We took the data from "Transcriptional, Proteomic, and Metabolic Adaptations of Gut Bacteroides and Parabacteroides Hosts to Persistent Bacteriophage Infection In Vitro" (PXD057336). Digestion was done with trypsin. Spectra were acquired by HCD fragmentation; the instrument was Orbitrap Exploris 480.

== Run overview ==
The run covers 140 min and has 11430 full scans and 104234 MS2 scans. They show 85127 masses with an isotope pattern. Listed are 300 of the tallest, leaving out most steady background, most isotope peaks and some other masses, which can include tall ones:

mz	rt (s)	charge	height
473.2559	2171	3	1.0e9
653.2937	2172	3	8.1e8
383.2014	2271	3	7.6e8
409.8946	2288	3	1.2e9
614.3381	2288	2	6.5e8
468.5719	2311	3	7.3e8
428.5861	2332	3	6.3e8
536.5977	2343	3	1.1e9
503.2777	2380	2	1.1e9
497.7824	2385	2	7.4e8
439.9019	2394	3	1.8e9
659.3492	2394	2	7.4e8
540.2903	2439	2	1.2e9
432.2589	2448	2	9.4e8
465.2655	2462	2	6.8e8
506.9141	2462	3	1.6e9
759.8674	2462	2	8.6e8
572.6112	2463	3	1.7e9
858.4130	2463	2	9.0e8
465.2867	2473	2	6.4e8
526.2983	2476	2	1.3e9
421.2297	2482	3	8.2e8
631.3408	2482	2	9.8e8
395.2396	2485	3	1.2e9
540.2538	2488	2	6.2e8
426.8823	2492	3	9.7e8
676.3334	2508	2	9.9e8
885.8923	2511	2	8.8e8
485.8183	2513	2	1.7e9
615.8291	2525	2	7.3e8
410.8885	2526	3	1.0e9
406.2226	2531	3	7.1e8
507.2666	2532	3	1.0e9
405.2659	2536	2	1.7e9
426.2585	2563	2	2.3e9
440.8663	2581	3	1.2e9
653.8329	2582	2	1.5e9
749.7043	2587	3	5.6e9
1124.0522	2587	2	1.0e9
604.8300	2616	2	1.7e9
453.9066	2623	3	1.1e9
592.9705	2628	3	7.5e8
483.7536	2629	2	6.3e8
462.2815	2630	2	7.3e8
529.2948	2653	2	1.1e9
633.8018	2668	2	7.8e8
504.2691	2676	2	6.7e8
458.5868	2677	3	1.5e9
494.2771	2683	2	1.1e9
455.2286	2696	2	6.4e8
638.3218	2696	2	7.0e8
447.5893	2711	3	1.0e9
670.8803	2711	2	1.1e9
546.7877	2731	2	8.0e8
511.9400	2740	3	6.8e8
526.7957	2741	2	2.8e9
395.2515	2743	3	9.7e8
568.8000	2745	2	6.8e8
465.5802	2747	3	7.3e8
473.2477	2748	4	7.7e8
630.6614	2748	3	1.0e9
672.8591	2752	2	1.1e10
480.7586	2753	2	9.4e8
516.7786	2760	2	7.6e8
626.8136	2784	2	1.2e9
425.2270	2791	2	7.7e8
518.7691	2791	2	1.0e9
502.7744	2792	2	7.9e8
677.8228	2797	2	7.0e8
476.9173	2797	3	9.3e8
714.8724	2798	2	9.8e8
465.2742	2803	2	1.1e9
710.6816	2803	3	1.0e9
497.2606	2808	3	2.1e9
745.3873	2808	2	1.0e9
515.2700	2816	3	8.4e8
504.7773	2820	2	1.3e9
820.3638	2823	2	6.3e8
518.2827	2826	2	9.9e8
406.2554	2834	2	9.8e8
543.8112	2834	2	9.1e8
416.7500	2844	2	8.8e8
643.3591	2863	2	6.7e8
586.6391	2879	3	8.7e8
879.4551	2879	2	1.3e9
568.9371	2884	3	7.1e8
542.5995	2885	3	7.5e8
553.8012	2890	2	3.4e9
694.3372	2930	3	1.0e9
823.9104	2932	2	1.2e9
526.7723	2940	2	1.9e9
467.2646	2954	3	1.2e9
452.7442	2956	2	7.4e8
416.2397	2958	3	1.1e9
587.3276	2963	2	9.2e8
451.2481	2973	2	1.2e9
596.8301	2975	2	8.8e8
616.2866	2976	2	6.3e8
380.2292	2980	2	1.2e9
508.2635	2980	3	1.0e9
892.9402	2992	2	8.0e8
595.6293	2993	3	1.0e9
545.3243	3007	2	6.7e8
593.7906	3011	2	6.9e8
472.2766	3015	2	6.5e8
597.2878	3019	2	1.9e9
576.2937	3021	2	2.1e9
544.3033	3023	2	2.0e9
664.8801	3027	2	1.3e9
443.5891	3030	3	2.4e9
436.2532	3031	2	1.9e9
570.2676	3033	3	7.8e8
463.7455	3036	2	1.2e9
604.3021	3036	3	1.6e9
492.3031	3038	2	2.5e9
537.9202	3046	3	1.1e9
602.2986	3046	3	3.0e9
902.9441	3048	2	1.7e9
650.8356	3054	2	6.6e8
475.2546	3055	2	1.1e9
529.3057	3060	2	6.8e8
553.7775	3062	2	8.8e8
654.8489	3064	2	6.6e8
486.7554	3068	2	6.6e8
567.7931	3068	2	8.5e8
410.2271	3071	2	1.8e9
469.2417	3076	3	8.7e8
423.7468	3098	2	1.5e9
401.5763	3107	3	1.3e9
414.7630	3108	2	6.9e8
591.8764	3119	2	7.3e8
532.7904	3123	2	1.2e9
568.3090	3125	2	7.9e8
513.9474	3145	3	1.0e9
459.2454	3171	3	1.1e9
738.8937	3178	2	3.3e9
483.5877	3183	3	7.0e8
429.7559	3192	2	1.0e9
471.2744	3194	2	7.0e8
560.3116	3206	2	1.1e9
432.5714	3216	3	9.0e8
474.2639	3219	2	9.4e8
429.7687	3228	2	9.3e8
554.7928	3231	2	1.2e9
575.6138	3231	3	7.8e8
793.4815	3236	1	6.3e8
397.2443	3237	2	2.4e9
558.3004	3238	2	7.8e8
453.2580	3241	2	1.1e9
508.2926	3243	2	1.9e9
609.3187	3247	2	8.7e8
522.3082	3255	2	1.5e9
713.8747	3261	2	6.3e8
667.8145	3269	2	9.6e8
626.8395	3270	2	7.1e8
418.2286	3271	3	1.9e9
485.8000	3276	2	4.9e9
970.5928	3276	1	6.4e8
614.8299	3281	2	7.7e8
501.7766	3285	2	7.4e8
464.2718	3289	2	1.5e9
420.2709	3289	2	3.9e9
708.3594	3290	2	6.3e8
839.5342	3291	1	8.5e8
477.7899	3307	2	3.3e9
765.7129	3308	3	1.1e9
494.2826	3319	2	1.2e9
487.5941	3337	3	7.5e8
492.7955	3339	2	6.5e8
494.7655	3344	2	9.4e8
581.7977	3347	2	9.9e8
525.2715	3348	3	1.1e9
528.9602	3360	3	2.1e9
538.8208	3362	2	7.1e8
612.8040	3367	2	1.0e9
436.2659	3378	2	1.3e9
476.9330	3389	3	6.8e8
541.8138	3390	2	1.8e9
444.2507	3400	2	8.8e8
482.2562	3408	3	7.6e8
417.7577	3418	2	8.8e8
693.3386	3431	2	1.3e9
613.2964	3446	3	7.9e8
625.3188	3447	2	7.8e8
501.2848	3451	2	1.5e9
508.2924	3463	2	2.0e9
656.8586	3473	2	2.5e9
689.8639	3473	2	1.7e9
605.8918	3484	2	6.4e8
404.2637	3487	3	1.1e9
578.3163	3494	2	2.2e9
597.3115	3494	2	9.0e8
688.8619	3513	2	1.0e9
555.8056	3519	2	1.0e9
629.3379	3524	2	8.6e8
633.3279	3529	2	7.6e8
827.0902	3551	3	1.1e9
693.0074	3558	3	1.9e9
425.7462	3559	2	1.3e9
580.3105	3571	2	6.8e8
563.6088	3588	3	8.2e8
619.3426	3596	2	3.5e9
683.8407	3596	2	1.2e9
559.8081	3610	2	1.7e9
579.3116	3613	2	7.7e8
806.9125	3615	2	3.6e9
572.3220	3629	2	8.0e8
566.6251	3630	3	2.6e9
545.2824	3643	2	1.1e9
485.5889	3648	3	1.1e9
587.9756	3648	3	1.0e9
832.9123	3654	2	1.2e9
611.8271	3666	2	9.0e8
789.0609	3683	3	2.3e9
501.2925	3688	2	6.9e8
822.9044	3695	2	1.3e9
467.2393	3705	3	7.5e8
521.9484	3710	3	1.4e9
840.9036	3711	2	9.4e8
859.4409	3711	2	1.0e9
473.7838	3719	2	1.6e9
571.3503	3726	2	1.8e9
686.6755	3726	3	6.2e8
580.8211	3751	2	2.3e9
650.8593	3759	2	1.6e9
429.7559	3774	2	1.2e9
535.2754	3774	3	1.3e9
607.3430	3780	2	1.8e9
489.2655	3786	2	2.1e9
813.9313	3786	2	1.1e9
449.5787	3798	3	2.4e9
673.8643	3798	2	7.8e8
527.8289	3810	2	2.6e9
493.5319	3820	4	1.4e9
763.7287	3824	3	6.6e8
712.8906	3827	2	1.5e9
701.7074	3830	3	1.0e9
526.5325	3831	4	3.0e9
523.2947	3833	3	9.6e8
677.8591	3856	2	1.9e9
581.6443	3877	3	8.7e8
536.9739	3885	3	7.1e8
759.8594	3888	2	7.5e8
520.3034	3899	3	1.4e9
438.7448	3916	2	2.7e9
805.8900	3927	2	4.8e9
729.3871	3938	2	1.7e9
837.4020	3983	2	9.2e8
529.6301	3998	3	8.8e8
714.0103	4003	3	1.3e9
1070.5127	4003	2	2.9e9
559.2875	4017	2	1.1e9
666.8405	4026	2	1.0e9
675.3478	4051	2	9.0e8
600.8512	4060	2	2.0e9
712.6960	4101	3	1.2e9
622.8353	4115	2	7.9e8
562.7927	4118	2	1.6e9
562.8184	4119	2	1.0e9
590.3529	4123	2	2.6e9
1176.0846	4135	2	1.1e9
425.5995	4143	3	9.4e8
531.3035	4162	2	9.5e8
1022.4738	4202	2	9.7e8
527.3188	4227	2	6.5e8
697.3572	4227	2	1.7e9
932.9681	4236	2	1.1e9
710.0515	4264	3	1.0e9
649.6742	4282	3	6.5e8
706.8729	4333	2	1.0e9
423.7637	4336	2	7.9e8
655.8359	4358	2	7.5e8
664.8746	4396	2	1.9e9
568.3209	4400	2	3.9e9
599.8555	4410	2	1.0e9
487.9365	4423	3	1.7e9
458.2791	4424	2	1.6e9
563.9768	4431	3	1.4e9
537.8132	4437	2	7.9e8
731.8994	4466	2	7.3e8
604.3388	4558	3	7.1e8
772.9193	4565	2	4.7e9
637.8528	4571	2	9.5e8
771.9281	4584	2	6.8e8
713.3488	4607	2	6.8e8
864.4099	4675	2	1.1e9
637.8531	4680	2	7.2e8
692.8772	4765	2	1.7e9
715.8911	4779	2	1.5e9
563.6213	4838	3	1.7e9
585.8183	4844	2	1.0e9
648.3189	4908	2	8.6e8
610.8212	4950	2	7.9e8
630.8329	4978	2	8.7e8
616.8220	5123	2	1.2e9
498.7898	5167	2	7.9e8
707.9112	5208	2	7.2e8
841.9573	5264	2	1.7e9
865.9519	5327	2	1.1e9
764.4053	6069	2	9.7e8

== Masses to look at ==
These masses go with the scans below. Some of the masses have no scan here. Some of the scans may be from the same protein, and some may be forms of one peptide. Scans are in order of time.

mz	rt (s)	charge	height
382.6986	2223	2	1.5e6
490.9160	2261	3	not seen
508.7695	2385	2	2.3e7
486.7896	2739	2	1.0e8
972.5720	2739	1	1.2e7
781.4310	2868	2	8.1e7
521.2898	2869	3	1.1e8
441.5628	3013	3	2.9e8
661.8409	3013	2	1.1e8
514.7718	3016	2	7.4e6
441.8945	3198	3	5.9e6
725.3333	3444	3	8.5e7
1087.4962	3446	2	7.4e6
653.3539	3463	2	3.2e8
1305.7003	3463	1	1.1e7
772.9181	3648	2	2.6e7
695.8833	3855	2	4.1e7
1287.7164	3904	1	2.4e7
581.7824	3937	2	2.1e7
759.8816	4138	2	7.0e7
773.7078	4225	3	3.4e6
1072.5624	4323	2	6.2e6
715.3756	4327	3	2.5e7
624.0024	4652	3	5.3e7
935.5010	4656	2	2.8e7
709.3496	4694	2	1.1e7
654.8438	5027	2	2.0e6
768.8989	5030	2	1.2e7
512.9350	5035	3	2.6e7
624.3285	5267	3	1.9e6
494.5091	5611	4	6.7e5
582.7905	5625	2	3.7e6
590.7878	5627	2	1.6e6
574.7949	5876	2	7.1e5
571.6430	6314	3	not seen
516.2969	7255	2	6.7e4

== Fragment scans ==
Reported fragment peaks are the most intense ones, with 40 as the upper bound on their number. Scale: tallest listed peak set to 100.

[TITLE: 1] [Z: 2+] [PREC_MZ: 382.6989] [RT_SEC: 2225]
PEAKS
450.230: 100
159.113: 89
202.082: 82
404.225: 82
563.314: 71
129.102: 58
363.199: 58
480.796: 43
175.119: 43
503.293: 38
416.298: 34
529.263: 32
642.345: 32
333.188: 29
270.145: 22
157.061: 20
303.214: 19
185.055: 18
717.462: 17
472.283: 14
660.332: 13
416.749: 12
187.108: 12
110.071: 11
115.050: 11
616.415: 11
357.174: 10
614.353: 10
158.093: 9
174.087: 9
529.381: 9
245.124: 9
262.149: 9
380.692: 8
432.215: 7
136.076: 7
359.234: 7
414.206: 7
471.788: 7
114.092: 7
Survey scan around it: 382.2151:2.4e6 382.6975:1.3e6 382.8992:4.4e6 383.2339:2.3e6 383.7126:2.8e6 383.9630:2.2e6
Explained peaks:
  175.119 y1+ +R
  363.199 y3+ +ST
  450.230 y4+ +S
  563.314 y5+ +L
  202.082 b2+ +SN
  158.093 y1-NH3+
  432.215 y4-H2O+
  660.332 y6-NH3+
  185.055 b2-NH3+
  174.087 a2+
Call: SNLSSTR (prob. 95%)
From: Phosphoglucosamine mutase (glmM, A0A414LFX6, Bacteroides intestinalis)

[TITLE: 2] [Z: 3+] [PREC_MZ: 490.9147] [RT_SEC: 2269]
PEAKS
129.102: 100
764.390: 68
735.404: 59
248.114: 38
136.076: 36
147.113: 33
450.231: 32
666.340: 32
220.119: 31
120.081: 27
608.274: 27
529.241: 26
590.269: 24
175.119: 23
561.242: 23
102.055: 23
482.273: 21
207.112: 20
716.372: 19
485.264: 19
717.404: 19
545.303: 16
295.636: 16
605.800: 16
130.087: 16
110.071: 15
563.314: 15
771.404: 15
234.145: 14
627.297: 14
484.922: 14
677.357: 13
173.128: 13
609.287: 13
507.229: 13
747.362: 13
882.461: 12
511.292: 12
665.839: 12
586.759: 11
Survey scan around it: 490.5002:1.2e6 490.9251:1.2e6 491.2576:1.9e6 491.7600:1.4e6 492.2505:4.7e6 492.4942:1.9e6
Compared with scan 1, this peptide measures about 706.34 Da heavier. Recurring here: that scan's y1+, y4+ and y5+.
Explained peaks:
  175.119 y1+ +R
  450.231 y4+ +SST
  563.314 y5+ +L
  677.357 y6+ +N
  764.390 y7+ +S
  507.229 b5+
  608.274 b6+ +T
  545.303 y5-H2O+
  747.362 y7-NH3+
  590.269 b6-H2O+
  295.636 b6-H2O++
  110.071 H immonium
Call: HTPGNTVSNLSSTR (prob. 99%)
From: Phosphoglucosamine mutase (glmM, A0A414LFX6, Bacteroides intestinalis)

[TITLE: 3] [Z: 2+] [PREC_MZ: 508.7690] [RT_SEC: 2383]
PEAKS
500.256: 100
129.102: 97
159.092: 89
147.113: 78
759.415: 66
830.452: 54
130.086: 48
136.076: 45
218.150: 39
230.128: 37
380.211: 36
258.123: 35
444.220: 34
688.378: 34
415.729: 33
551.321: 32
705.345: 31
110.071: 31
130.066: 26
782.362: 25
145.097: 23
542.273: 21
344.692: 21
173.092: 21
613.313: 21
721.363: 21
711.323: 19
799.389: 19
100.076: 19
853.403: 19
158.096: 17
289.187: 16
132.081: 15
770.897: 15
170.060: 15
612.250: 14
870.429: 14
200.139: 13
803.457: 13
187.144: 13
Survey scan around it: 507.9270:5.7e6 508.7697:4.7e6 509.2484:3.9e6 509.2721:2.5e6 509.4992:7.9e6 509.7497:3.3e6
Explained peaks:
  147.113 y1+ +K
  218.150 y2+ +A
  289.187 y3+ +A
  551.321 y5+ +YV
  688.378 y6+ +H
  344.692 y6++
  759.415 y7+ +A
  380.211 y7++
  830.452 y8+ +A
  415.729 y8++
  258.123 b2+ +WA
  799.389 b7+
  870.429 b8+ +A
  129.102 y1-H2O+
  130.086 y1-NH3+
  200.139 y2-H2O+
  230.128 a2+
  500.256 precursor-NH3++
  110.071 H immonium
  136.076 Y immonium
  159.092 W immonium
Call: WAAHYVAAK (prob. 99%)
From: Glucosamine-6-phosphate deaminase (nagB, A0A139LFX5, Bacteroides intestinalis)

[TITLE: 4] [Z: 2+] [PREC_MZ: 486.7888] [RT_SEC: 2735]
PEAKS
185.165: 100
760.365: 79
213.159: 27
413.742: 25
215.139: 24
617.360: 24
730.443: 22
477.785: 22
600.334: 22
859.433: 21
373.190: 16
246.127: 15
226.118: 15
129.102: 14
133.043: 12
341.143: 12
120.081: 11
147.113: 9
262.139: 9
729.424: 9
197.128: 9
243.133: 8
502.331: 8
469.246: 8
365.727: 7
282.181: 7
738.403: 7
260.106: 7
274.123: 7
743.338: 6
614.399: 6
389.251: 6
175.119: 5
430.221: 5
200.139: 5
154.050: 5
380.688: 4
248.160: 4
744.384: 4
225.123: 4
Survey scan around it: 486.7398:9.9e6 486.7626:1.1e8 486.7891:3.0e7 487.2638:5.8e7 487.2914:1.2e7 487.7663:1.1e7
Explained peaks:
  147.113 y1+ +K
  389.251 y3+ +NK
  502.331 y4+ +L
  617.360 y5+ +D
  730.443 y6+ +I
  365.727 y6++
  243.133 b2+ +EL
  413.742 b7++
  129.102 y1-H2O+
  600.334 y5-NH3+
  225.123 b2-H2O+
  215.139 a2+
  477.785 precursor-H2O++
Call: ELIDLNKK (prob. 99%)
From: Glucosamine-6-phosphate deaminase (nagB, A0A139LFX5, Bacteroides intestinalis)

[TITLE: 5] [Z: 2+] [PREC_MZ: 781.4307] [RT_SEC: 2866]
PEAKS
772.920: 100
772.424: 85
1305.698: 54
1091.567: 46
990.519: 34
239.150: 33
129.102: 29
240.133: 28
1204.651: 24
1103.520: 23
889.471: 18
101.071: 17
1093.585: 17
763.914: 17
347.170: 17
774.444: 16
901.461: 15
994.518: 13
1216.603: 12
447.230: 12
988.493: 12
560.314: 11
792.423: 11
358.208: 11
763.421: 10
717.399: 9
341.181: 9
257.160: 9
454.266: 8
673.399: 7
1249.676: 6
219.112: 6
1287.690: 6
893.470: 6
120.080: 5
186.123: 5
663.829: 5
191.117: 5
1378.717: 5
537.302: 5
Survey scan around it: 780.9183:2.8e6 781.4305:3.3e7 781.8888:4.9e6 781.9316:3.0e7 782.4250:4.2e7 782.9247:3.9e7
Explained peaks:
  447.230 y4+
  560.314 y5+ +I
  774.444 y7+ +TI
  990.519 y9+ +TD
  1091.567 y10+ +T
  1204.651 y11+ +L
  1305.698 y12+ +T
  717.399 y13++ +K
  257.160 b2+ +QK
  358.208 b3+ +T
  1287.690 y12-H2O+
  239.150 b2-H2O+
  240.133 b2-NH3+
  341.181 b3-NH3+
  454.266 b4-NH3+
  101.071 a1+
  772.424 precursor-H2O++
  772.920 precursor-NH3++
Call: QKTLTTDTIIANSR (prob. 99%)
From: Glucosamine-6-phosphate deaminase (nagB, A0A139LFX5, Bacteroides intestinalis)

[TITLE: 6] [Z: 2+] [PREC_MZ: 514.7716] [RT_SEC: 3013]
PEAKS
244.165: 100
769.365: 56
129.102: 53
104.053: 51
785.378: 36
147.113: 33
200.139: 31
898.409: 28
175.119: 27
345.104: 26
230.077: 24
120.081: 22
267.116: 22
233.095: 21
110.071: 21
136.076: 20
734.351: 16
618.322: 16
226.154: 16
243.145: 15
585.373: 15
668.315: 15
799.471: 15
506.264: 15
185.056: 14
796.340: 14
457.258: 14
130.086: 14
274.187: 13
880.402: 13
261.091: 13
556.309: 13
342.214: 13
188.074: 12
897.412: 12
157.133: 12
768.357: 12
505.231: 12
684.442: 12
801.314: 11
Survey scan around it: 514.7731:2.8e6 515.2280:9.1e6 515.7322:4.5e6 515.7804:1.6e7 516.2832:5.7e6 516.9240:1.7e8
Explained peaks:
  147.113 y1+ +K
  244.165 y2+ +P
  585.373 y5+ +NKV
  684.442 y6+ +V
  799.471 y7+ +D
  457.258 y8++ +N
  230.077 b2+ +DN
  345.104 b3+ +D
  785.378 b7+
  129.102 y1-H2O+
  130.086 y1-NH3+
  226.154 y2-H2O+
  768.357 b7-NH3+
  342.214 int. VNK
Call: DNDVNKVPK (prob. 99%)
From: Glucosamine-6-phosphate deaminase (nagB, A0A139LFX5, Bacteroides intestinalis)

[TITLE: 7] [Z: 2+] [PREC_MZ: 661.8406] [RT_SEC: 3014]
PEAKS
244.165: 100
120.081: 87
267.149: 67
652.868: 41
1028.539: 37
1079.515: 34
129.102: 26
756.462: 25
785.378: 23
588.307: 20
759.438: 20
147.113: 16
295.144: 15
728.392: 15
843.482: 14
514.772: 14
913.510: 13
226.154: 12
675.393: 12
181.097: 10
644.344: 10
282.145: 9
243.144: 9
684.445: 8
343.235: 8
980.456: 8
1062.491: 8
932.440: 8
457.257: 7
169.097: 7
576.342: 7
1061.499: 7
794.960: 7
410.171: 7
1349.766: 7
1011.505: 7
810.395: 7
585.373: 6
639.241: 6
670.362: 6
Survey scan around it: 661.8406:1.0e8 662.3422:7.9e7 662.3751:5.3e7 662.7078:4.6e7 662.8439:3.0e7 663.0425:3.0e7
Against scan 6, this peptide measures about 294.14 Da heavier. The peaks in common include scan 6's y1+, y2+, y5+, y6+ and y8++. Shifted by that mass: that scan's b3+ to 639.241 (b5+ here), b7+ to 1079.515 (b9+ here).
Explained peaks:
  147.113 y1+ +K
  244.165 y2+ +P
  343.235 y3+ +V
  585.373 y5+ +NK
  684.445 y6+ +V
  913.510 y8+ +ND
  457.257 y8++
  1028.539 y9+ +D
  514.772 y9++
  588.307 y10++ +F
  295.144 b2+ +FF
  410.171 b3+ +D
  639.241 b5+ +ND
  980.456 b8+ +VNK
  1079.515 b9+ +V
  129.102 y1-H2O+
  226.154 y2-H2O+
  1011.505 y9-NH3+
  1061.499 b9-H2O+
  1062.491 b9-NH3+
  267.149 a2+
  243.144 int. NK
  120.081 F immonium
Call: FFDNDVNKVPK (prob. 99%)
From: Glucosamine-6-phosphate deaminase (nagB, A0A139LFX5, Bacteroides intestinalis)

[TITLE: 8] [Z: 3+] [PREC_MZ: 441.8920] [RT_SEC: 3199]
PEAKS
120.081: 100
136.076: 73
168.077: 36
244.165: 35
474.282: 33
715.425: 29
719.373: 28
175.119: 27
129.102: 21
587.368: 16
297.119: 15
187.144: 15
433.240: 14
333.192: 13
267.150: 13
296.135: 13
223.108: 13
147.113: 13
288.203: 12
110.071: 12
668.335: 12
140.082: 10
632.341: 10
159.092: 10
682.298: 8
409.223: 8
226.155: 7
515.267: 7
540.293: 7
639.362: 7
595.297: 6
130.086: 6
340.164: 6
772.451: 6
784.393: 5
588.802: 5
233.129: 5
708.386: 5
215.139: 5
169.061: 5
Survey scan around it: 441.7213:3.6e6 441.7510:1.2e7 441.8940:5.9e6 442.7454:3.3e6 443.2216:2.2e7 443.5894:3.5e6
Explained peaks:
  147.113 y1+ +K
  244.165 y2+ +P
  515.267 y9++
  588.802 y10++ +F
  129.102 y1-H2O+
  130.086 y1-NH3+
  226.155 y2-H2O+
  267.150 a2+
  120.081 F immonium
Call: FFDN[Deamidated]DVNKVPK (prob. 40%); FFDNDVN[Deamidated]KVPK (prob. 35%); none of these (prob. 25%)
From: Glucosamine-6-phosphate deaminase (nagB, A0A139LFX5, Bacteroides intestinalis), if the peptide is right

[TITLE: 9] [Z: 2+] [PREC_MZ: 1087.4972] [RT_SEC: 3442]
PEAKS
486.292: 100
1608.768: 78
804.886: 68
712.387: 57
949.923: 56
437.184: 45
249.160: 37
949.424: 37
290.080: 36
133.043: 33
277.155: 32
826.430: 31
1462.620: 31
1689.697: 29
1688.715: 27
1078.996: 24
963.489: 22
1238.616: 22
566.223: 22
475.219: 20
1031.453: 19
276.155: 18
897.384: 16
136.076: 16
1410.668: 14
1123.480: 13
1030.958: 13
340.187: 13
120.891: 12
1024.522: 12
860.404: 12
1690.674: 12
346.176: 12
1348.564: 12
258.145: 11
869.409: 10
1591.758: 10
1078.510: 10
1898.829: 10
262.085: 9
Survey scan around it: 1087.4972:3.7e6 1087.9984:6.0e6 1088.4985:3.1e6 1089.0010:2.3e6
Explained peaks:
  276.155 y2+ +EK
  486.292 y4+ +PL
  712.387 y6+ +PE
  826.430 y7+ +N
  963.489 y8+ +H
  1238.616 y10+ +FQ
  1410.668 y12+ +GD
  1608.768 y14+ +PT
  804.886 y14++
  869.409 y15++ +E
  949.424 y16++ +C[Carbamidomethyl]
  1030.958 y17++ +Y
  277.155 b2+ +LY
  437.184 b3+ +C[Carbamidomethyl]
  566.223 b4+ +E
  1348.564 b11+
  1688.715 b14+ +NPE
  1898.829 b16+ +PL
  949.923 b16++
  258.145 y2-H2O+
  860.404 y15-H2O++
  249.160 a2+
  262.085 int. C[Carbamidomethyl]E-CO
  290.080 int. C[Carbamidomethyl]E
  340.187 int. EPL
  133.043 C(cam) immonium
  136.076 Y immonium
  1031.453 y17++ 13C
Call: LYC[Carbamidomethyl]EPTGDFQHNPEPLEK (prob. 99%)
From: Phosphoglucosamine mutase (glmM, A0A414LFX6, Bacteroides intestinalis)

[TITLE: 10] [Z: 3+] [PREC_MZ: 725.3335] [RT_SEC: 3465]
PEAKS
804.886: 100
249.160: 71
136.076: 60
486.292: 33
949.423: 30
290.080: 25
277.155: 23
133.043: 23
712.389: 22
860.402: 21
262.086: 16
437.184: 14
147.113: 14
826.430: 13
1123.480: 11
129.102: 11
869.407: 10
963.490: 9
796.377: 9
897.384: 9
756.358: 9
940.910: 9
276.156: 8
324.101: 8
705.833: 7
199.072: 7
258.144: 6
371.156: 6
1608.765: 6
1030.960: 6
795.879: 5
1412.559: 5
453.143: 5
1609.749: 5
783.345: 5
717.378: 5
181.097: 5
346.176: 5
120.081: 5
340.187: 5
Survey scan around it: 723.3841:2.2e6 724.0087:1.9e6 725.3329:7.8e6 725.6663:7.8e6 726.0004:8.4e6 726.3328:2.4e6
Same neutral mass as scan 9, at another charge and at about the same time. Shared peaks include that scan's y6+, y7+, y8+, y14+, y14++, y15++, y16++ and y17++.
Explained peaks:
  147.113 y1+ +K
  276.156 y2+ +E
  486.292 y4+ +PL
  712.389 y6+ +PE
  826.430 y7+ +N
  963.490 y8+ +H
  705.833 y12++
  756.358 y13++ +T
  1608.765 y14+ +P
  804.886 y14++
  869.407 y15++ +E
  949.423 y16++ +C[Carbamidomethyl]
  1030.960 y17++ +Y
  277.155 b2+ +LY
  437.184 b3+ +C[Carbamidomethyl]
  129.102 y1-H2O+
  258.144 y2-H2O+
  795.879 y14-H2O++
  796.377 y14-NH3++
  860.402 y15-H2O++
  940.910 b16-H2O++
  249.160 a2+
  262.086 int. C[Carbamidomethyl]E-CO
  290.080 int. C[Carbamidomethyl]E
  324.101 int. YC[Carbamidomethyl]
  340.187 int. EPL
  371.156 int. PTGD
  453.143 int. YC[Carbamidomethyl]E
  120.081 F immonium
  133.043 C(cam) immonium
  136.076 Y immonium
Call: LYC[Carbamidomethyl]EPTGDFQHNPEPLEK (prob. 99%)
From: Phosphoglucosamine mutase (glmM, A0A414LFX6, Bacteroides intestinalis)

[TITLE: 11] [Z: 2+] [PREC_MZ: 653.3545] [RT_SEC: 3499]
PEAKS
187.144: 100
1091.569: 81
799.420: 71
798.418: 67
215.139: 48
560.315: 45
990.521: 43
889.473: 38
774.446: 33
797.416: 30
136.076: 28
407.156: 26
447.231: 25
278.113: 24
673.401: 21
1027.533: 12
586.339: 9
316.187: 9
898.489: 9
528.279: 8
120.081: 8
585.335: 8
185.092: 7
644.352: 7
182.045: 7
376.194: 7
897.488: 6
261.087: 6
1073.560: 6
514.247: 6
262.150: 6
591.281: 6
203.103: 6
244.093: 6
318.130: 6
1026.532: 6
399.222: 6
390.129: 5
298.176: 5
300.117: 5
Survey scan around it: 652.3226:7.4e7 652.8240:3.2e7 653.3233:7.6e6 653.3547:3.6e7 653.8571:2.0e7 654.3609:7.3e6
Compared with scan 5, the neutral mass is about 256.15 Da lighter. Shared peaks include that scan's y4+, y5+, y7+, y9+ and y10+.
Explained peaks:
  262.150 y2+ +SR
  376.194 y3+ +N
  447.231 y4+ +A
  560.315 y5+ +I
  673.401 y6+ +I
  774.446 y7+ +T
  889.473 y8+ +D
  990.521 y9+ +T
  1091.569 y10+ +T
  215.139 b2+ +TL
  316.187 b3+ +T
  1073.560 y10-H2O+
  298.176 b3-H2O+
  399.222 b4-H2O+
  514.247 b5-H2O+
  1027.533 b10-NH3+
  187.144 a2+
  644.352 precursor-H2O++
  185.092 int. TT-H2O
  203.103 int. TT
  300.117 int. TTD-H2O
  318.130 int. TTD
Call: TLTTDTIIANSR (prob. 99%)
From: Glucosamine-6-phosphate deaminase (nagB, A0A139LFX5, Bacteroides intestinalis)

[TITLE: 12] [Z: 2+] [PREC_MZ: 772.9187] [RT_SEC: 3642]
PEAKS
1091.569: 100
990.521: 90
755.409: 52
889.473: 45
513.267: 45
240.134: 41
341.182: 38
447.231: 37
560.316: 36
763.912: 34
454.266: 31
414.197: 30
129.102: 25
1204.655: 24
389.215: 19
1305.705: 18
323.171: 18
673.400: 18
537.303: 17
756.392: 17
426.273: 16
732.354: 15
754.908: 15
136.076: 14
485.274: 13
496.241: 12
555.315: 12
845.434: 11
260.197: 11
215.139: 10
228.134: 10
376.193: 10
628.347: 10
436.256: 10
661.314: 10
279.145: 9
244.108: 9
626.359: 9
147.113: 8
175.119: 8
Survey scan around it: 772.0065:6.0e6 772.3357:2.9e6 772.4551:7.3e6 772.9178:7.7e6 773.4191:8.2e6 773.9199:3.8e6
Against scan 5, the neutral mass is about 17.02 Da lighter. Recurring here: that scan's y4+, y5+, y9+, y10+, y11+ and y12+. Moved by the same mass: that scan's b2+ to 240.134, b3+ to 341.182.
Explained peaks:
  175.119 y1+ +R
  376.193 y3+ +NS
  447.231 y4+ +A
  560.316 y5+ +I
  673.400 y6+ +I
  889.473 y8+ +DT
  990.521 y9+ +T
  1091.569 y10+ +T
  1204.655 y11+ +L
  1305.705 y12+ +T
  240.134 b2+ +[Gln->pyro-Glu]-QK
  341.182 b3+ +T
  454.266 b4+ +L
  555.315 b5+ +T
  323.171 b3-H2O+
  436.256 b4-H2O+
  537.303 b5-H2O+
  426.273 a4+
  763.912 precursor-H2O++
  215.139 int. TL
Call: [Gln->pyro-Glu]-QKTLTTDTIIANSR (prob. 99%)
From: Glucosamine-6-phosphate deaminase (nagB, A0A139LFX5, Bacteroides intestinalis)

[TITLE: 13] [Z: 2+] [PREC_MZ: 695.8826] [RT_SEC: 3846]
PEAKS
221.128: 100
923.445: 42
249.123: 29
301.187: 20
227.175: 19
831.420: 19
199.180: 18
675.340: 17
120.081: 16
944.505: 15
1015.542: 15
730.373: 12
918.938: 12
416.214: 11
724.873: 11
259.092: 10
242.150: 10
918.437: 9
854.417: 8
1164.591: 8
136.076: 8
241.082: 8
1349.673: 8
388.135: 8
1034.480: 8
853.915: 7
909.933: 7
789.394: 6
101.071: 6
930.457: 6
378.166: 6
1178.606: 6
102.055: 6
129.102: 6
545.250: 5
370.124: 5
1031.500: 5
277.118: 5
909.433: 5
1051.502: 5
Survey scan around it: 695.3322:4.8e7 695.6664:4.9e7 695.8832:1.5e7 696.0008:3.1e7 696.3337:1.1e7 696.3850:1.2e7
Explained peaks:
  923.445 y8+
  1051.502 y9+ +Q
  1164.591 y10+ +I
  227.175 b2+ +LI
  129.102 y1-H2O+
  1034.480 y9-NH3+
  199.180 a2+
  101.071 Q immonium
  136.076 Y immonium
Call: LIIQPDYQSVSK (prob. 90%)
From: Glucosamine-6-phosphate deaminase (nagB, A0A139LFX5, Bacteroides intestinalis)

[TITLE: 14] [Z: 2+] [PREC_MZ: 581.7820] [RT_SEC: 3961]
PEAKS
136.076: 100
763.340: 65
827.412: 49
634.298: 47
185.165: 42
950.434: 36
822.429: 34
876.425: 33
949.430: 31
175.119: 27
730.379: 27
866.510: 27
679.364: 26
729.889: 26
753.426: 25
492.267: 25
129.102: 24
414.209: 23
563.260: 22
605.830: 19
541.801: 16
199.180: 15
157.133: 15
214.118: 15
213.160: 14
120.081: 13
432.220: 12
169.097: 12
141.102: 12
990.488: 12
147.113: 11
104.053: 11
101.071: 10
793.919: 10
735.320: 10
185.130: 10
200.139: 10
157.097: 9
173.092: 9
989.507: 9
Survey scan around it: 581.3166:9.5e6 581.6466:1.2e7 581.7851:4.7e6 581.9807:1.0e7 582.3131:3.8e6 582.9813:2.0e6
Explained peaks:
  147.113 y1+ +K
  827.412 y7+
  414.209 y7++
  173.092 b2+ +AT
  129.102 y1-H2O+
  200.139 y2-H2O+
  104.053 M immonium
  120.081 F immonium
  136.076 Y immonium
Call: ATYPAYFMAK (prob. 90%)
From: Phosphoglucosamine mutase (glmM, A0A414LFX6, Bacteroides intestinalis)
Probably co-isolated: APAKVQSALLEAMQER, 3+, precursor 581.32. Ions: b2+ 169.097, y1+ 175.119, y3+ 432.220, y4+ 563.260, y5+ 634.298, b8+ 753.426, y6+ 763.340, b9+ 866.510, y7+ 876.425, y8+ 989.507

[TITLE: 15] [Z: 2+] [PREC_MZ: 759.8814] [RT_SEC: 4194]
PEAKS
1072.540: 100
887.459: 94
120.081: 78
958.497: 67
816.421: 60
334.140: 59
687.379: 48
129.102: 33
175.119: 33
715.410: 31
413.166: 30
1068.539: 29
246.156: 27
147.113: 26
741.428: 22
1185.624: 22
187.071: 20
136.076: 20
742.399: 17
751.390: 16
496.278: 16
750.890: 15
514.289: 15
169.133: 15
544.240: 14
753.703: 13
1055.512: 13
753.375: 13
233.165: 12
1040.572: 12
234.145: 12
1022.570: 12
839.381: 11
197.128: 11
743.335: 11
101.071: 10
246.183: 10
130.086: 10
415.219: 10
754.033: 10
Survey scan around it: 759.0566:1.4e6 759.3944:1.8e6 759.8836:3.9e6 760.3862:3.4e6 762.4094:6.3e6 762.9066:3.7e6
Explained peaks:
  175.119 y1+ +R
  687.379 y6+
  816.421 y7+ +E
  887.459 y8+ +A
  958.497 y9+ +A
  1072.540 y10+ +N
  1185.624 y11+ +L
  187.071 b2+ +GE
  334.140 b3+ +F
  1055.512 y10-NH3+
  544.240 b5-NH3+
  120.081 F immonium
Call: GEFLNAAEGNEVLR (prob. 99%)
From: Phosphoglucosamine mutase (glmM, A0A414LFX6, Bacteroides intestinalis)

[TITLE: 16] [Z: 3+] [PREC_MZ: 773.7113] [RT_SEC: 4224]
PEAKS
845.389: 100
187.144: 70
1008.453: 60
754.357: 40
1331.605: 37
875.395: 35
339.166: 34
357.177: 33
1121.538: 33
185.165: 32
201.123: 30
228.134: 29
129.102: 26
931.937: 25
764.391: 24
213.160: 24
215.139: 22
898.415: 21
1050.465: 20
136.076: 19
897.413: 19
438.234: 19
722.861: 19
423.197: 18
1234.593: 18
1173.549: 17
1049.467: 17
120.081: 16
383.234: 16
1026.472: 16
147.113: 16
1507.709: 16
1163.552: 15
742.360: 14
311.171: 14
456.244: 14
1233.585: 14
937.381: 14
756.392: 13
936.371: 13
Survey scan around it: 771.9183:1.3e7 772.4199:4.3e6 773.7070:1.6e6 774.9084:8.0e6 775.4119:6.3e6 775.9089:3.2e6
Explained peaks:
  845.389 y7+
  423.197 y7++
  1008.453 y8+ +Y
  1121.538 y9+ +I
  875.395 y17++
  931.937 y18++ +I
  357.177 b4+
  456.244 b5+ +V
  339.166 b4-H2O+
  438.234 b5-H2O+
  201.123 a2+
  185.165 int. VI-CO
  213.160 int. VI
  228.134 int. VGA
  136.076 Y immonium
Call: EVGAVIGGEGN[Deamidated]GGVIYPESHYGR isolated at M+1 (prob. 90%)
From: Phosphoglucosamine mutase (glmM, A0A414LFX6, Bacteroides intestinalis)

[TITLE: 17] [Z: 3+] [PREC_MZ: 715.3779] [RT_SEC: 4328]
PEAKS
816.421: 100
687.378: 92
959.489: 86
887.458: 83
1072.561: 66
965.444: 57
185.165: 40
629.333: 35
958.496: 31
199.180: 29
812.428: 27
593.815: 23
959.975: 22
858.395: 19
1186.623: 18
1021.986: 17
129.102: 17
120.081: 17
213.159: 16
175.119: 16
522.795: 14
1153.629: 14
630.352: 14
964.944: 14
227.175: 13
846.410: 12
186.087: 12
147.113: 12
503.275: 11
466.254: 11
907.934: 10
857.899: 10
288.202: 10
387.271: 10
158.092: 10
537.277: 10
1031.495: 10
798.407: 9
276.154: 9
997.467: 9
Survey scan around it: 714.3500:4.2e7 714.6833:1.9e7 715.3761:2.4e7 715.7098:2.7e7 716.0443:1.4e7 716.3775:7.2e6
Relative to scan 15, this peptide measures about 625.36 Da heavier. The peaks in common include that scan's y1+, y6+, y7+, y8+ and y9+. Shifted by that mass: scan 15's b2+ to 812.428 (b7+ here), b3+ to 959.489 (b8+ here).
Explained peaks:
  175.119 y1+ +R
  288.202 y2+ +L
  387.271 y3+ +V
  630.352 y5+ +NE
  687.378 y6+ +G
  816.421 y7+ +E
  887.458 y8+ +A
  958.496 y9+ +A
  227.175 b2+ +LL
  812.428 b7+
  959.489 b8+ +F
  1186.623 b10+ +LN
  593.815 b10++
  629.333 b11++ +A
  158.092 y1-NH3+
  798.407 y7-H2O+
  199.180 a2+
  1072.561 precursor++
  185.165 int. VL-CO
  186.087 int. NA
  213.159 int. VL
  120.081 F immonium
Call: LLNERGEFLNAAEGNEVLR (prob. 99%)
From: Phosphoglucosamine mutase (glmM, A0A414LFX6, Bacteroides intestinalis)

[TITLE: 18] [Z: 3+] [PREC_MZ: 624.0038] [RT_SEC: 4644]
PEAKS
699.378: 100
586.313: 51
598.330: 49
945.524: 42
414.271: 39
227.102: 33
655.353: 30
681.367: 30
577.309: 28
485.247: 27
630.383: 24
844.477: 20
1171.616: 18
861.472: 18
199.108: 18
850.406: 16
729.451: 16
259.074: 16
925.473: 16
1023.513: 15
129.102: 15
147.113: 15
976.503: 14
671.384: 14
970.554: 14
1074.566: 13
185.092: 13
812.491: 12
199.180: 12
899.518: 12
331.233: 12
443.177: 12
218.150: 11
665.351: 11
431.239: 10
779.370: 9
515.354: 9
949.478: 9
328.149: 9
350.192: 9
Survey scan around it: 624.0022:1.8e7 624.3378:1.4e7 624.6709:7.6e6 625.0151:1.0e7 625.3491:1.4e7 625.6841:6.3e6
Explained peaks:
  147.113 y1+ +K
  218.150 y2+ +A
  331.233 y3+ +L
  515.354 y5+ +AI
  630.383 y6+ +D
  729.451 y7+ +V
  844.477 y8+ +D
  945.524 y9+ +T
  1074.566 y10+ +E
  1171.616 y11+ +P
  586.313 y11++
  485.247 b4+
  598.330 b5+ +L
  699.378 b6+ +T
  350.192 b6++
  925.473 b8+ +PE
  129.102 y1-H2O+
  577.309 y11-H2O++
  681.367 b6-H2O+
  671.384 a6+
  199.108 int. TP
  227.102 int. PE
  328.149 int. TPE
  443.177 int. PETD
Call: NRVDLTPETDVDAILAK (prob. 99%)
From: Phosphoglucosamine mutase (glmM, A0A414LFX6, Bacteroides intestinalis)

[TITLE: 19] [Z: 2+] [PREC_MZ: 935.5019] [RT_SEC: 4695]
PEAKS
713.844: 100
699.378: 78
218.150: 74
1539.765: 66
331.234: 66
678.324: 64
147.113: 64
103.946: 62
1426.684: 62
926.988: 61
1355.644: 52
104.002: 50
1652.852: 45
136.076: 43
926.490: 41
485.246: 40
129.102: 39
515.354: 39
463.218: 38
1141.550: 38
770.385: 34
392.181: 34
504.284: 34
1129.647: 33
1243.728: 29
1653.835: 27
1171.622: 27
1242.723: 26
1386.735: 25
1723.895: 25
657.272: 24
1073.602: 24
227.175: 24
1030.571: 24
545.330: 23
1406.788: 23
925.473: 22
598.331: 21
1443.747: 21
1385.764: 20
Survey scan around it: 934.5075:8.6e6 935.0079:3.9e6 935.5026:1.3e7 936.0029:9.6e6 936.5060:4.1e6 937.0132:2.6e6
The same neutral mass as scan 18, in a different charge state. The peaks in common include scan 18's b5+, b6+, b8+, y1+, y2+, y3+, y5+ and y11+.
Explained peaks:
  147.113 y1+ +K
  218.150 y2+ +A
  331.234 y3+ +L
  515.354 y5+ +AI
  1171.622 y11+
  1385.764 y13+ +LT
  485.246 b4+
  598.331 b5+ +L
  699.378 b6+ +T
  925.473 b8+ +PE
  1141.550 b10+ +TD
  1355.644 b12+ +VD
  678.324 b12++
  1426.684 b13+ +A
  713.844 b13++
  1539.765 b14+ +I
  770.385 b14++
  1652.852 b15+ +L
  1723.895 b16+ +A
  129.102 y1-H2O+
  926.490 precursor-H2O++
  926.988 precursor-NH3++
  227.175 int. IL
  657.272 int. PETDVD
Call: NRVDLTPETDVDAILAK (prob. 99%)
From: Phosphoglucosamine mutase (glmM, A0A414LFX6, Bacteroides intestinalis)

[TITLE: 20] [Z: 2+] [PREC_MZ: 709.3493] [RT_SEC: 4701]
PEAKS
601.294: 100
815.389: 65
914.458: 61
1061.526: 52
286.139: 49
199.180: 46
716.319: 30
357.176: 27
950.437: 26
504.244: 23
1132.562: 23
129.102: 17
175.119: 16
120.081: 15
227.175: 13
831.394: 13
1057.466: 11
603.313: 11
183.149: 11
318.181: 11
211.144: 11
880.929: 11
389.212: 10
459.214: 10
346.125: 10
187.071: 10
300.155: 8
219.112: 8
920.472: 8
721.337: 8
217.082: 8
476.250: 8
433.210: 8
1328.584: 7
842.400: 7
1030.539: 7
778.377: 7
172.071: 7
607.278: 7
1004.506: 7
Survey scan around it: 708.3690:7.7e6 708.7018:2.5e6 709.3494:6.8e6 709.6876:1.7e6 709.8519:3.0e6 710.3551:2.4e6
Explained peaks:
  175.119 y1+ +R
  389.212 y3+ +VD
  601.294 y5+ +PD
  716.319 y6+ +D
  815.389 y7+ +V
  1061.526 y9+ +FV
  1132.562 y10+ +A
  187.071 b2+ +AD
  286.139 b3+ +V
  357.176 b4+ +A
  504.244 b5+ +F
  603.313 b6+ +V
  914.458 b9+ +VDP
  476.250 a5+
  219.112 int. AF
  318.181 int. VAF
  433.210 int. DVAF
  120.081 F immonium
Call: ADVAFVVDPDVDR (prob. 99%)
From: Phosphoglucosamine mutase (glmM, A0A414LFX6, Bacteroides intestinalis)

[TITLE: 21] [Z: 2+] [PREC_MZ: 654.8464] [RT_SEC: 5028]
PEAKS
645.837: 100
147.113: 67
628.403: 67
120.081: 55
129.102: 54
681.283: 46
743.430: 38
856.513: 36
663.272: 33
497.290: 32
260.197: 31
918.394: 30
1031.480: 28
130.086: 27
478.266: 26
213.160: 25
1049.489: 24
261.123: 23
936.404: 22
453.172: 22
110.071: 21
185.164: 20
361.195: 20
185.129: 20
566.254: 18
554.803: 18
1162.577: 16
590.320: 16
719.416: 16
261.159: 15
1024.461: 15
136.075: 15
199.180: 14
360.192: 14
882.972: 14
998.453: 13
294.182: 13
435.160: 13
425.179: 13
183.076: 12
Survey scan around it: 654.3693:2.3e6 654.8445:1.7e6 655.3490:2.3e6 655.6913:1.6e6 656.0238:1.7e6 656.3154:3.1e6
Explained peaks:
  147.113 y1+ +K
  260.197 y2+ +L
  628.403 y6+
  743.430 y7+ +D
  856.513 y8+ +L
  497.290 y9++ +H
  554.803 y10++ +D
  590.320 y11++ +A
  453.172 b4+
  566.254 b5+ +L
  681.283 b6+ +D
  936.404 b9+ +PAS
  1049.489 b10+ +L
  1162.577 b11+ +L
  129.102 y1-H2O+
  130.086 y1-NH3+
  183.076 b2-H2O+
  435.160 b4-H2O+
  663.272 b6-H2O+
  918.394 b9-H2O+
  1031.480 b10-H2O+
  425.179 a4+
  645.837 precursor-H2O++
  110.071 H immonium
Call: EADHLDPASLLK (prob. 99%)
From: Glucosamine-6-phosphate deaminase (nagB, A0A139LFX5, Bacteroides intestinalis)

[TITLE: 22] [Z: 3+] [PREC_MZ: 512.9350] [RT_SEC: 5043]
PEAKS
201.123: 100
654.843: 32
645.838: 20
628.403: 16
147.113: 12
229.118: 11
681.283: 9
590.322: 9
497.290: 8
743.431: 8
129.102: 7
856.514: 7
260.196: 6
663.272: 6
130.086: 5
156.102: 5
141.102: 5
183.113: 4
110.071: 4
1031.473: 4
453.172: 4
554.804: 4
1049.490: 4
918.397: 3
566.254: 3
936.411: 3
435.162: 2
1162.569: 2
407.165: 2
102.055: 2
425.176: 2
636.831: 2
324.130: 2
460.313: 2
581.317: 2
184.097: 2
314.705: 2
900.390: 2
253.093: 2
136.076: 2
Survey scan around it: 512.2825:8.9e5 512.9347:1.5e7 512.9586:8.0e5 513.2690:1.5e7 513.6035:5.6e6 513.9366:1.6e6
Against scan 21, this peptide measures about 228.10 Da heavier. Recurring here: scan 21's y1+, y2+, y6+, y7+, y8+, y9++, y10++ and y11++. Moved by the same mass: scan 21's b4+ to 681.283 (b6+ here).
Explained peaks:
  147.113 y1+ +K
  260.196 y2+ +L
  460.313 y4+ +SL
  628.403 y6+ +PA
  314.705 y6++
  743.431 y7+ +D
  856.514 y8+ +L
  497.290 y9++ +H
  554.804 y10++ +D
  590.322 y11++ +A
  654.843 y12++ +E
  229.118 b2+ +DI
  681.283 b6+
  129.102 y1-H2O+
  130.086 y1-NH3+
  581.317 y11-H2O++
  645.838 y12-H2O++
  663.272 b6-H2O+
  201.123 a2+
  253.093 int. DH
  324.130 int. ADH
  453.172 int. EADH
  102.055 E immonium
  110.071 H immonium
Call: DIEADHLDPASLLK (prob. 99%)
From: Glucosamine-6-phosphate deaminase (nagB, A0A139LFX5, Bacteroides intestinalis)

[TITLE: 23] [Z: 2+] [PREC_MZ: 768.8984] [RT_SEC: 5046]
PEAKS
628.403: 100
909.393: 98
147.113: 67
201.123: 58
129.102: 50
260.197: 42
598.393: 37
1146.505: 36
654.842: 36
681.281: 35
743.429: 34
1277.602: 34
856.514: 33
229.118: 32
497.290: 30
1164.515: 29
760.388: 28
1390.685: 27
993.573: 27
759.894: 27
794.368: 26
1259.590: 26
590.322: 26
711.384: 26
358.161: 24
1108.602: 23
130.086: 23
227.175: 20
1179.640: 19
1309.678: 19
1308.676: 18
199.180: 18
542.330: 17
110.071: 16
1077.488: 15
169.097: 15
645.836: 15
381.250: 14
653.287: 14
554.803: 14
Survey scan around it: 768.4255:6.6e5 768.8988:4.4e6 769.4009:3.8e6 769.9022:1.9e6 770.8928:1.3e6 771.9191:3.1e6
Same neutral mass as scan 22, at another charge and at about the same time. The peaks in common include scan 22's y2+, y6+, y7+, y8+, y9++, y10++, y11++ and y12++.
Explained peaks:
  147.113 y1+ +K
  260.197 y2+ +L
  628.403 y6+
  743.429 y7+ +D
  856.514 y8+ +L
  993.573 y9+ +H
  497.290 y9++
  1108.602 y10+ +D
  554.803 y10++
  1179.640 y11+ +A
  590.322 y11++
  1308.676 y12+ +E
  654.842 y12++
  711.384 y13++ +I
  229.118 b2+ +DI
  358.161 b3+ +E
  681.281 b6+ +ADH
  794.368 b7+ +L
  909.393 b8+ +D
  1077.488 b10+ +PA
  1164.515 b11+ +S
  1277.602 b12+ +L
  1390.685 b13+ +L
  129.102 y1-H2O+
  130.086 y1-NH3+
  645.836 y12-H2O++
  1146.505 b11-H2O+
  1259.590 b12-H2O+
  201.123 a2+
  653.287 a6+
  759.894 precursor-H2O++
  760.388 precursor-NH3++
  169.097 int. PA
  199.180 int. LL-CO
  227.175 int. LL
  110.071 H immonium
  1309.678 y12+ 13C
Call: DIEADHLDPASLLK (prob. 99%)
From: Glucosamine-6-phosphate deaminase (nagB, A0A139LFX5, Bacteroides intestinalis)

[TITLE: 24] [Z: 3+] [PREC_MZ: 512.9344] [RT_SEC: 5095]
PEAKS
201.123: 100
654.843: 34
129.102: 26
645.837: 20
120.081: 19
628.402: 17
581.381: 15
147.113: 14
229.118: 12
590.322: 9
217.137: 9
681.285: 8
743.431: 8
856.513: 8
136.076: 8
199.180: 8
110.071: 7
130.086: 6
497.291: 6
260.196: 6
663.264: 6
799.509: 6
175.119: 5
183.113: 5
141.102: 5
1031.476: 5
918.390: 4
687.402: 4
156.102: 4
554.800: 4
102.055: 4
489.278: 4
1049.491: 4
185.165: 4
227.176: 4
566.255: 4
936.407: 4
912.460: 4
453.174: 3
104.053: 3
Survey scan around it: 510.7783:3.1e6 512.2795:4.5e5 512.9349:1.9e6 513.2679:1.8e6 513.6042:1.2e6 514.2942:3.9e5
The same neutral mass as scan 23, at another charge. The peaks in common include that scan's y2+, y6+, y7+, y8+, y9++, y10++, y11++ and y12++.
Explained peaks:
  147.113 y1+ +K
  260.196 y2+ +L
  628.402 y6+
  743.431 y7+ +D
  856.513 y8+ +L
  497.291 y9++ +H
  554.800 y10++ +D
  590.322 y11++ +A
  654.843 y12++ +E
  229.118 b2+ +DI
  681.285 b6+
  129.102 y1-H2O+
  130.086 y1-NH3+
  645.837 y12-H2O++
  201.123 a2+
  199.180 int. LL-CO
  227.176 int. LL
  453.174 int. EADH
  102.055 E immonium
  110.071 H immonium
Call: DIEADHLDPASLLK (prob. 99%)
From: Glucosamine-6-phosphate deaminase (nagB, A0A139LFX5, Bacteroides intestinalis)

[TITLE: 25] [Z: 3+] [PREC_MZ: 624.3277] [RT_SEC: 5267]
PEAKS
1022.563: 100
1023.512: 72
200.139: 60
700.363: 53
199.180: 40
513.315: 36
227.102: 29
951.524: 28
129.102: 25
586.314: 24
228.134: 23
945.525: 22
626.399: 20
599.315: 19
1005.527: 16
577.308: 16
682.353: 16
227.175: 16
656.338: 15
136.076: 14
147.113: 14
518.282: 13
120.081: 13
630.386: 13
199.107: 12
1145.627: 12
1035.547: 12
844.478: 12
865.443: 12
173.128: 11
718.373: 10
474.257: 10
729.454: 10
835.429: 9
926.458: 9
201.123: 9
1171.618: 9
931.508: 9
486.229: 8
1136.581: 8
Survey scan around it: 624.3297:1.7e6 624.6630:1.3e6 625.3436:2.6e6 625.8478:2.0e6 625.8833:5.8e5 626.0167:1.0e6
Against scan 18, the neutral mass is about 0.97 Da heavier. Shared peaks include that scan's y1+, y6+, y7+, y8+, y9+, y11+ and y11++. Shifted by that mass: scan 18's b4+ to 486.229, b5+ to 599.315, b6+ to 700.363, b8+ to 926.458.
Explained peaks:
  147.113 y1+ +K
  630.386 y6+
  729.454 y7+ +V
  844.478 y8+ +D
  945.525 y9+ +T
  1171.618 y11+ +PE
  586.314 y11++
  486.229 b4+
  599.315 b5+ +L
  700.363 b6+ +T
  926.458 b8+ +PE
  129.102 y1-H2O+
  200.139 y2-H2O+
  201.123 y2-NH3+
  577.308 y11-H2O++
  682.353 b6-H2O+
Call: N[Deamidated]RVDLTPETDVDAILAK (prob. 95%)
From: Phosphoglucosamine mutase (glmM, A0A414LFX6, Bacteroides intestinalis)

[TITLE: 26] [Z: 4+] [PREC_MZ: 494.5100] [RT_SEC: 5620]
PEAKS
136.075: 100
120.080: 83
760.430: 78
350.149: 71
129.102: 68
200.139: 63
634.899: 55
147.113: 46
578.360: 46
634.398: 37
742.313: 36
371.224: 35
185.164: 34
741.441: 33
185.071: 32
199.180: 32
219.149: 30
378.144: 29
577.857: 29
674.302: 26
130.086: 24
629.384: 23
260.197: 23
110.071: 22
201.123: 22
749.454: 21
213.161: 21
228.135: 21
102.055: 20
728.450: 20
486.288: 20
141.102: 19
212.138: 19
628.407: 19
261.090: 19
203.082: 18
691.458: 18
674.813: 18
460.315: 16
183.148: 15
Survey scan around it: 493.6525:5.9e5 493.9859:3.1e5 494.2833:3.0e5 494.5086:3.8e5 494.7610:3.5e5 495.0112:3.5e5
Against scan 22, this peptide measures about 438.23 Da heavier. The peaks in common include that scan's y1+, y2+, y4+ and y6+.
Explained peaks:
  147.113 y1+ +K
  260.197 y2+ +L
  460.315 y4+ +SL
  628.407 y6+ +PA
  129.102 y1-H2O+
  130.086 y1-NH3+
  102.055 E immonium
  110.071 H immonium
  120.080 F immonium
  136.075 Y immonium
Call: YFKDIEADHLDPASLLK (prob. 90%)
From: Glucosamine-6-phosphate deaminase (nagB, A0A139LFX5, Bacteroides intestinalis)

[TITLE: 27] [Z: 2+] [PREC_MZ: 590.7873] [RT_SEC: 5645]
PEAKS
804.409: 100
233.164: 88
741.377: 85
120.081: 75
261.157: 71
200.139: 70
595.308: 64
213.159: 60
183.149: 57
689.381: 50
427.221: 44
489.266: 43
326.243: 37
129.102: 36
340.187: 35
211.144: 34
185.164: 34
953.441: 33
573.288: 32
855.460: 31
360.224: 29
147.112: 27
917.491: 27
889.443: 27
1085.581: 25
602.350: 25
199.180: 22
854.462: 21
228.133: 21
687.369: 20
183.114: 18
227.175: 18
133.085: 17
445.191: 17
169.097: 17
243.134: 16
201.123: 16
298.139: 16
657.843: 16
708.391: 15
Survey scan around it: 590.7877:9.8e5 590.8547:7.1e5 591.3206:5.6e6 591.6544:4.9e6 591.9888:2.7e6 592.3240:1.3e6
Explained peaks:
  147.112 y1+ +K
  953.441 y8+
  228.133 b2+ +NL
  129.102 y1-H2O+
  889.443 y8-CH4SO+
  200.139 a2+
Call: NLGDIM[Oxidation]NLM[Oxidation]K (prob. 60%); none of these (prob. 40%)
From: Phosphoglucosamine mutase (glmM, A0A414LFX6, Bacteroides intestinalis), if the peptide is right
Probably co-isolated: IFPIESPAIDSIEVNK, 3+, precursor 591.32. Ions: y2+ 261.157, y3+ 360.224, y4+ 489.266, y5+ 602.350, b6+ 687.369, y6+ 689.381, y7+ 804.409, b8+ 855.460, y8+ 917.491, y10+ 1085.581

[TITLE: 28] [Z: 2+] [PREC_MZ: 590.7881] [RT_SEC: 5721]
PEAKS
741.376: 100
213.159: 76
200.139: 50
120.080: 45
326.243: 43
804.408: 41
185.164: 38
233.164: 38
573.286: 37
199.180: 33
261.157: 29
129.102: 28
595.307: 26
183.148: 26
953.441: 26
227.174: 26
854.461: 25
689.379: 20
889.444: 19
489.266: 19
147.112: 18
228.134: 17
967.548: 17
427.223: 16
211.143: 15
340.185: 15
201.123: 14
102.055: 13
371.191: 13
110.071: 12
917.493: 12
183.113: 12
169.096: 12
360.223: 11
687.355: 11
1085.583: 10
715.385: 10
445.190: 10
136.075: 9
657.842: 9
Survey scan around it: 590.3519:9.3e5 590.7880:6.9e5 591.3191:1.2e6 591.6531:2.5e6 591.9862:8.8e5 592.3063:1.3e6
Explained peaks:
  147.112 y1+ +K
  953.441 y8+
  228.134 b2+ +NL
  129.102 y1-H2O+
  889.444 y8-CH4SO+
  200.139 a2+
Call: NLGDIM[Oxidation]NLM[Oxidation]K (prob. 60%); none of these (prob. 40%)
From: Phosphoglucosamine mutase (glmM, A0A414LFX6, Bacteroides intestinalis), if the peptide is right
Probably co-isolated: IFPIESPAIDSIEVNK, 3+, precursor 591.32. Ions: y2+ 261.157, y3+ 360.223, y4+ 489.266, y6+ 689.379, y7+ 804.408, y8+ 917.493, y10+ 1085.583

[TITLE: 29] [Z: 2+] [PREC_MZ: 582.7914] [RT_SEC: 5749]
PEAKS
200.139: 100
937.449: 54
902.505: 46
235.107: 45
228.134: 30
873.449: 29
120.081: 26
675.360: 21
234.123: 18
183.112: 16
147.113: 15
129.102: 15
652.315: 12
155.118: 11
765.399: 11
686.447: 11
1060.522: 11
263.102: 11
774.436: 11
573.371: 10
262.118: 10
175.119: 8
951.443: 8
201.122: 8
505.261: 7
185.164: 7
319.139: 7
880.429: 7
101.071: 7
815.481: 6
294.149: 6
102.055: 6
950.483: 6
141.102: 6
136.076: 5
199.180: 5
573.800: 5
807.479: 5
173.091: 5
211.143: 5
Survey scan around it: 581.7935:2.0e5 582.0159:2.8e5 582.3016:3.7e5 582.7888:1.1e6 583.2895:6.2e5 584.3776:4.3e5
Explained peaks:
  147.113 y1+ +K
  294.149 y2+ +M[Oxidation]
  652.315 y5+ +MNL
  765.399 y6+ +I
  880.429 y7+ +D
  937.449 y8+ +G
  228.134 b2+ +NL
  129.102 y1-H2O+
  873.449 y8-CH4SO+
  200.139 a2+
Call: NLGDIMNLM[Oxidation]K (prob. 95%); NLGDIM[Oxidation]NLMK (prob. 5%)
From: Phosphoglucosamine mutase (glmM, A0A414LFX6, Bacteroides intestinalis)

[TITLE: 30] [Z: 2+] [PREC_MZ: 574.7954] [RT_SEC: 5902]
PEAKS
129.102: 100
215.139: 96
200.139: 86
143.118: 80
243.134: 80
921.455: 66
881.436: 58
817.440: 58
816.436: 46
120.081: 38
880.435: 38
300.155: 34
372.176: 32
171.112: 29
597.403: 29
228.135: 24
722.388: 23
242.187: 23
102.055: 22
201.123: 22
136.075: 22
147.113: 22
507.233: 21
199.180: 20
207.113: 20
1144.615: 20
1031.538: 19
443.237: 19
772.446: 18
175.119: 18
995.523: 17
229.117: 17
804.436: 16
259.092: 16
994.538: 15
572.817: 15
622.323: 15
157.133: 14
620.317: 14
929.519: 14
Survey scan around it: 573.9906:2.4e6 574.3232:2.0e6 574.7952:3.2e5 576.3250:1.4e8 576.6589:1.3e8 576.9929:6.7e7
Relative to scan 29, this peptide measures about 15.99 Da lighter. The peaks in common include that scan's b2+ and y1+. Moved by the same mass: that scan's y8+ to 921.455.
Explained peaks:
  147.113 y1+ +K
  921.455 y8+
  228.135 b2+ +NL
  129.102 y1-H2O+
  200.139 a2+
Call: NLGDIMNLMK (prob. 60%); none of these (prob. 40%)
From: Phosphoglucosamine mutase (glmM, A0A414LFX6, Bacteroides intestinalis), if the peptide is right
Probably co-isolated: IEELIKLPYLANM[Oxidation]R, 3+, precursor 573.66. Ions: y1+ 175.119, b2+ 243.134, b3+ 372.176, y4+ 507.233, y5+ 620.317, y7+ 880.435

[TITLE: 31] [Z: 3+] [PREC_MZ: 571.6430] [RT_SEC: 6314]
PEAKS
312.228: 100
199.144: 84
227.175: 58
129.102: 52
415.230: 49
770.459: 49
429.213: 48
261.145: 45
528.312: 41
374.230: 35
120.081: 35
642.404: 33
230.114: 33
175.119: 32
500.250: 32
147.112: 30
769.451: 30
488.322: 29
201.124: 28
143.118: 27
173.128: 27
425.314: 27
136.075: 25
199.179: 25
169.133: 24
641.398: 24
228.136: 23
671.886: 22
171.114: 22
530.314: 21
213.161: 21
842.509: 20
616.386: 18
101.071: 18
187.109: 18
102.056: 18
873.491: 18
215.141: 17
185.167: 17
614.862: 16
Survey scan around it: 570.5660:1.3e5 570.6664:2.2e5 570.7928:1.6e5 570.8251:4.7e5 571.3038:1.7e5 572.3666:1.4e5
Explained peaks: -
Call: no confident match

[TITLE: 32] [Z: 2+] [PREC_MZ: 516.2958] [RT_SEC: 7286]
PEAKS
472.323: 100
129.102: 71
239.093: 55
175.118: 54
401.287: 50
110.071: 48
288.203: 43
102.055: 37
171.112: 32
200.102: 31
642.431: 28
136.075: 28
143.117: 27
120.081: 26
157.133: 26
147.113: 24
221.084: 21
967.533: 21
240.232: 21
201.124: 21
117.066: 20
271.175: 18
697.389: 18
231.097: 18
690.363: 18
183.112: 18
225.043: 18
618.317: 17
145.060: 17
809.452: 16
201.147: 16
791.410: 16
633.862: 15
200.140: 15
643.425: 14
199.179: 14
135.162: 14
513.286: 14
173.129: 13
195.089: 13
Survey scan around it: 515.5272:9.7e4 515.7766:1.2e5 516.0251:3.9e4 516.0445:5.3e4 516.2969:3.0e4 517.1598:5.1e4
Explained peaks:
  175.118 y1+ +R
  288.203 y2+ +I
  401.287 y3+ +I
  472.323 y4+ +A
  271.175 y2-NH3+
  102.055 E immonium
Call: KSNTEAIIR (prob. 75%); none of these (prob. 25%)
From: a variant or close relative of Phosphoglucosamine mutase (glmM, A0A414LFX6, Bacteroides intestinalis), if the peptide is right

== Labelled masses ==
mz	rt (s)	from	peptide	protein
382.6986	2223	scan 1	SNLSSTR	glmM
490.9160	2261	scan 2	HTPGNTVSNLSSTR	glmM
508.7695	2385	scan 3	WAAHYVAAK	nagB
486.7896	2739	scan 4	ELIDLNKK	nagB
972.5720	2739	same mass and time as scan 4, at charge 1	ELIDLNKK	nagB
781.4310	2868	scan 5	QKTLTTDTIIANSR	nagB
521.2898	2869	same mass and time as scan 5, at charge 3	QKTLTTDTIIANSR	nagB
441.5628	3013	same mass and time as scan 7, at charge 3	FFDNDVNKVPK	nagB
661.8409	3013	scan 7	FFDNDVNKVPK	nagB
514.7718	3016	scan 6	DNDVNKVPK	nagB
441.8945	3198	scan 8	FFDN[Deamidated]DVNKVPK (only a guess)	nagB, if the peptide is right
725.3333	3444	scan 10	LYC[Carbamidomethyl]EPTGDFQHNPEPLEK	glmM
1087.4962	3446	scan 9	LYC[Carbamidomethyl]EPTGDFQHNPEPLEK	glmM
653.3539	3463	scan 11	TLTTDTIIANSR	nagB
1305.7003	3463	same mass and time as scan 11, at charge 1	TLTTDTIIANSR	nagB
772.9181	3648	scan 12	[Gln->pyro-Glu]-QKTLTTDTIIANSR	nagB
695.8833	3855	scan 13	LIIQPDYQSVSK	nagB
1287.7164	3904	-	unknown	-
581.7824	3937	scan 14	ATYPAYFMAK	glmM
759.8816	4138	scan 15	GEFLNAAEGNEVLR	glmM
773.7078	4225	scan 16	EVGAVIGGEGN[Deamidated]GGVIYPESHYGR isolated at M+1	glmM
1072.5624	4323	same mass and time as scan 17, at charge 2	LLNERGEFLNAAEGNEVLR	glmM
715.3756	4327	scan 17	LLNERGEFLNAAEGNEVLR	glmM
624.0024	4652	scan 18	NRVDLTPETDVDAILAK	glmM
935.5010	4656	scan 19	NRVDLTPETDVDAILAK	glmM
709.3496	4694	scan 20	ADVAFVVDPDVDR	glmM
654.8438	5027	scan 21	EADHLDPASLLK	nagB
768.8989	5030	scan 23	DIEADHLDPASLLK	nagB
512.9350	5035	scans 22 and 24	DIEADHLDPASLLK	nagB
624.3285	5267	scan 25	N[Deamidated]RVDLTPETDVDAILAK	glmM
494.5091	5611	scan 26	YFKDIEADHLDPASLLK	nagB
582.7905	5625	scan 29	NLGDIMNLM[Oxidation]K (site uncertain)	glmM
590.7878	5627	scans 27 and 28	NLGDIM[Oxidation]NLM[Oxidation]K (uncertain)	glmM, if the peptide is right
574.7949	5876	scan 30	NLGDIMNLMK (uncertain)	glmM, if the peptide is right
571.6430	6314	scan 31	unknown	-
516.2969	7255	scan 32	KSNTEAIIR (uncertain)	a variant or close relative of glmM, if the peptide is right

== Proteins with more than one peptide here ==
- Scans 1, 2, 9, 10, 14, 15, 16, 17, 18, 19, 20, 25 and 29: 10 peptides of Phosphoglucosamine mutase (glmM, A0A414LFX6, Bacteroides intestinalis). These scans cover residues 117-135, 213-240, 244-256, 283-296, 325-347 and 372-398 of its 462 residues. Scans 27, 28, 30 and 32 may belong here too.
- Scans 3, 4, 5, 6, 7, 11, 12, 13, 21, 22, 23, 24 and 26: 10 peptides of Glucosamine-6-phosphate deaminase (nagB, A0A139LFX5, Bacteroides intestinalis). These scans cover residues 3-23, 51-58, 159-183 and 254-270 of its 270 residues. Scan 8 may belong here too.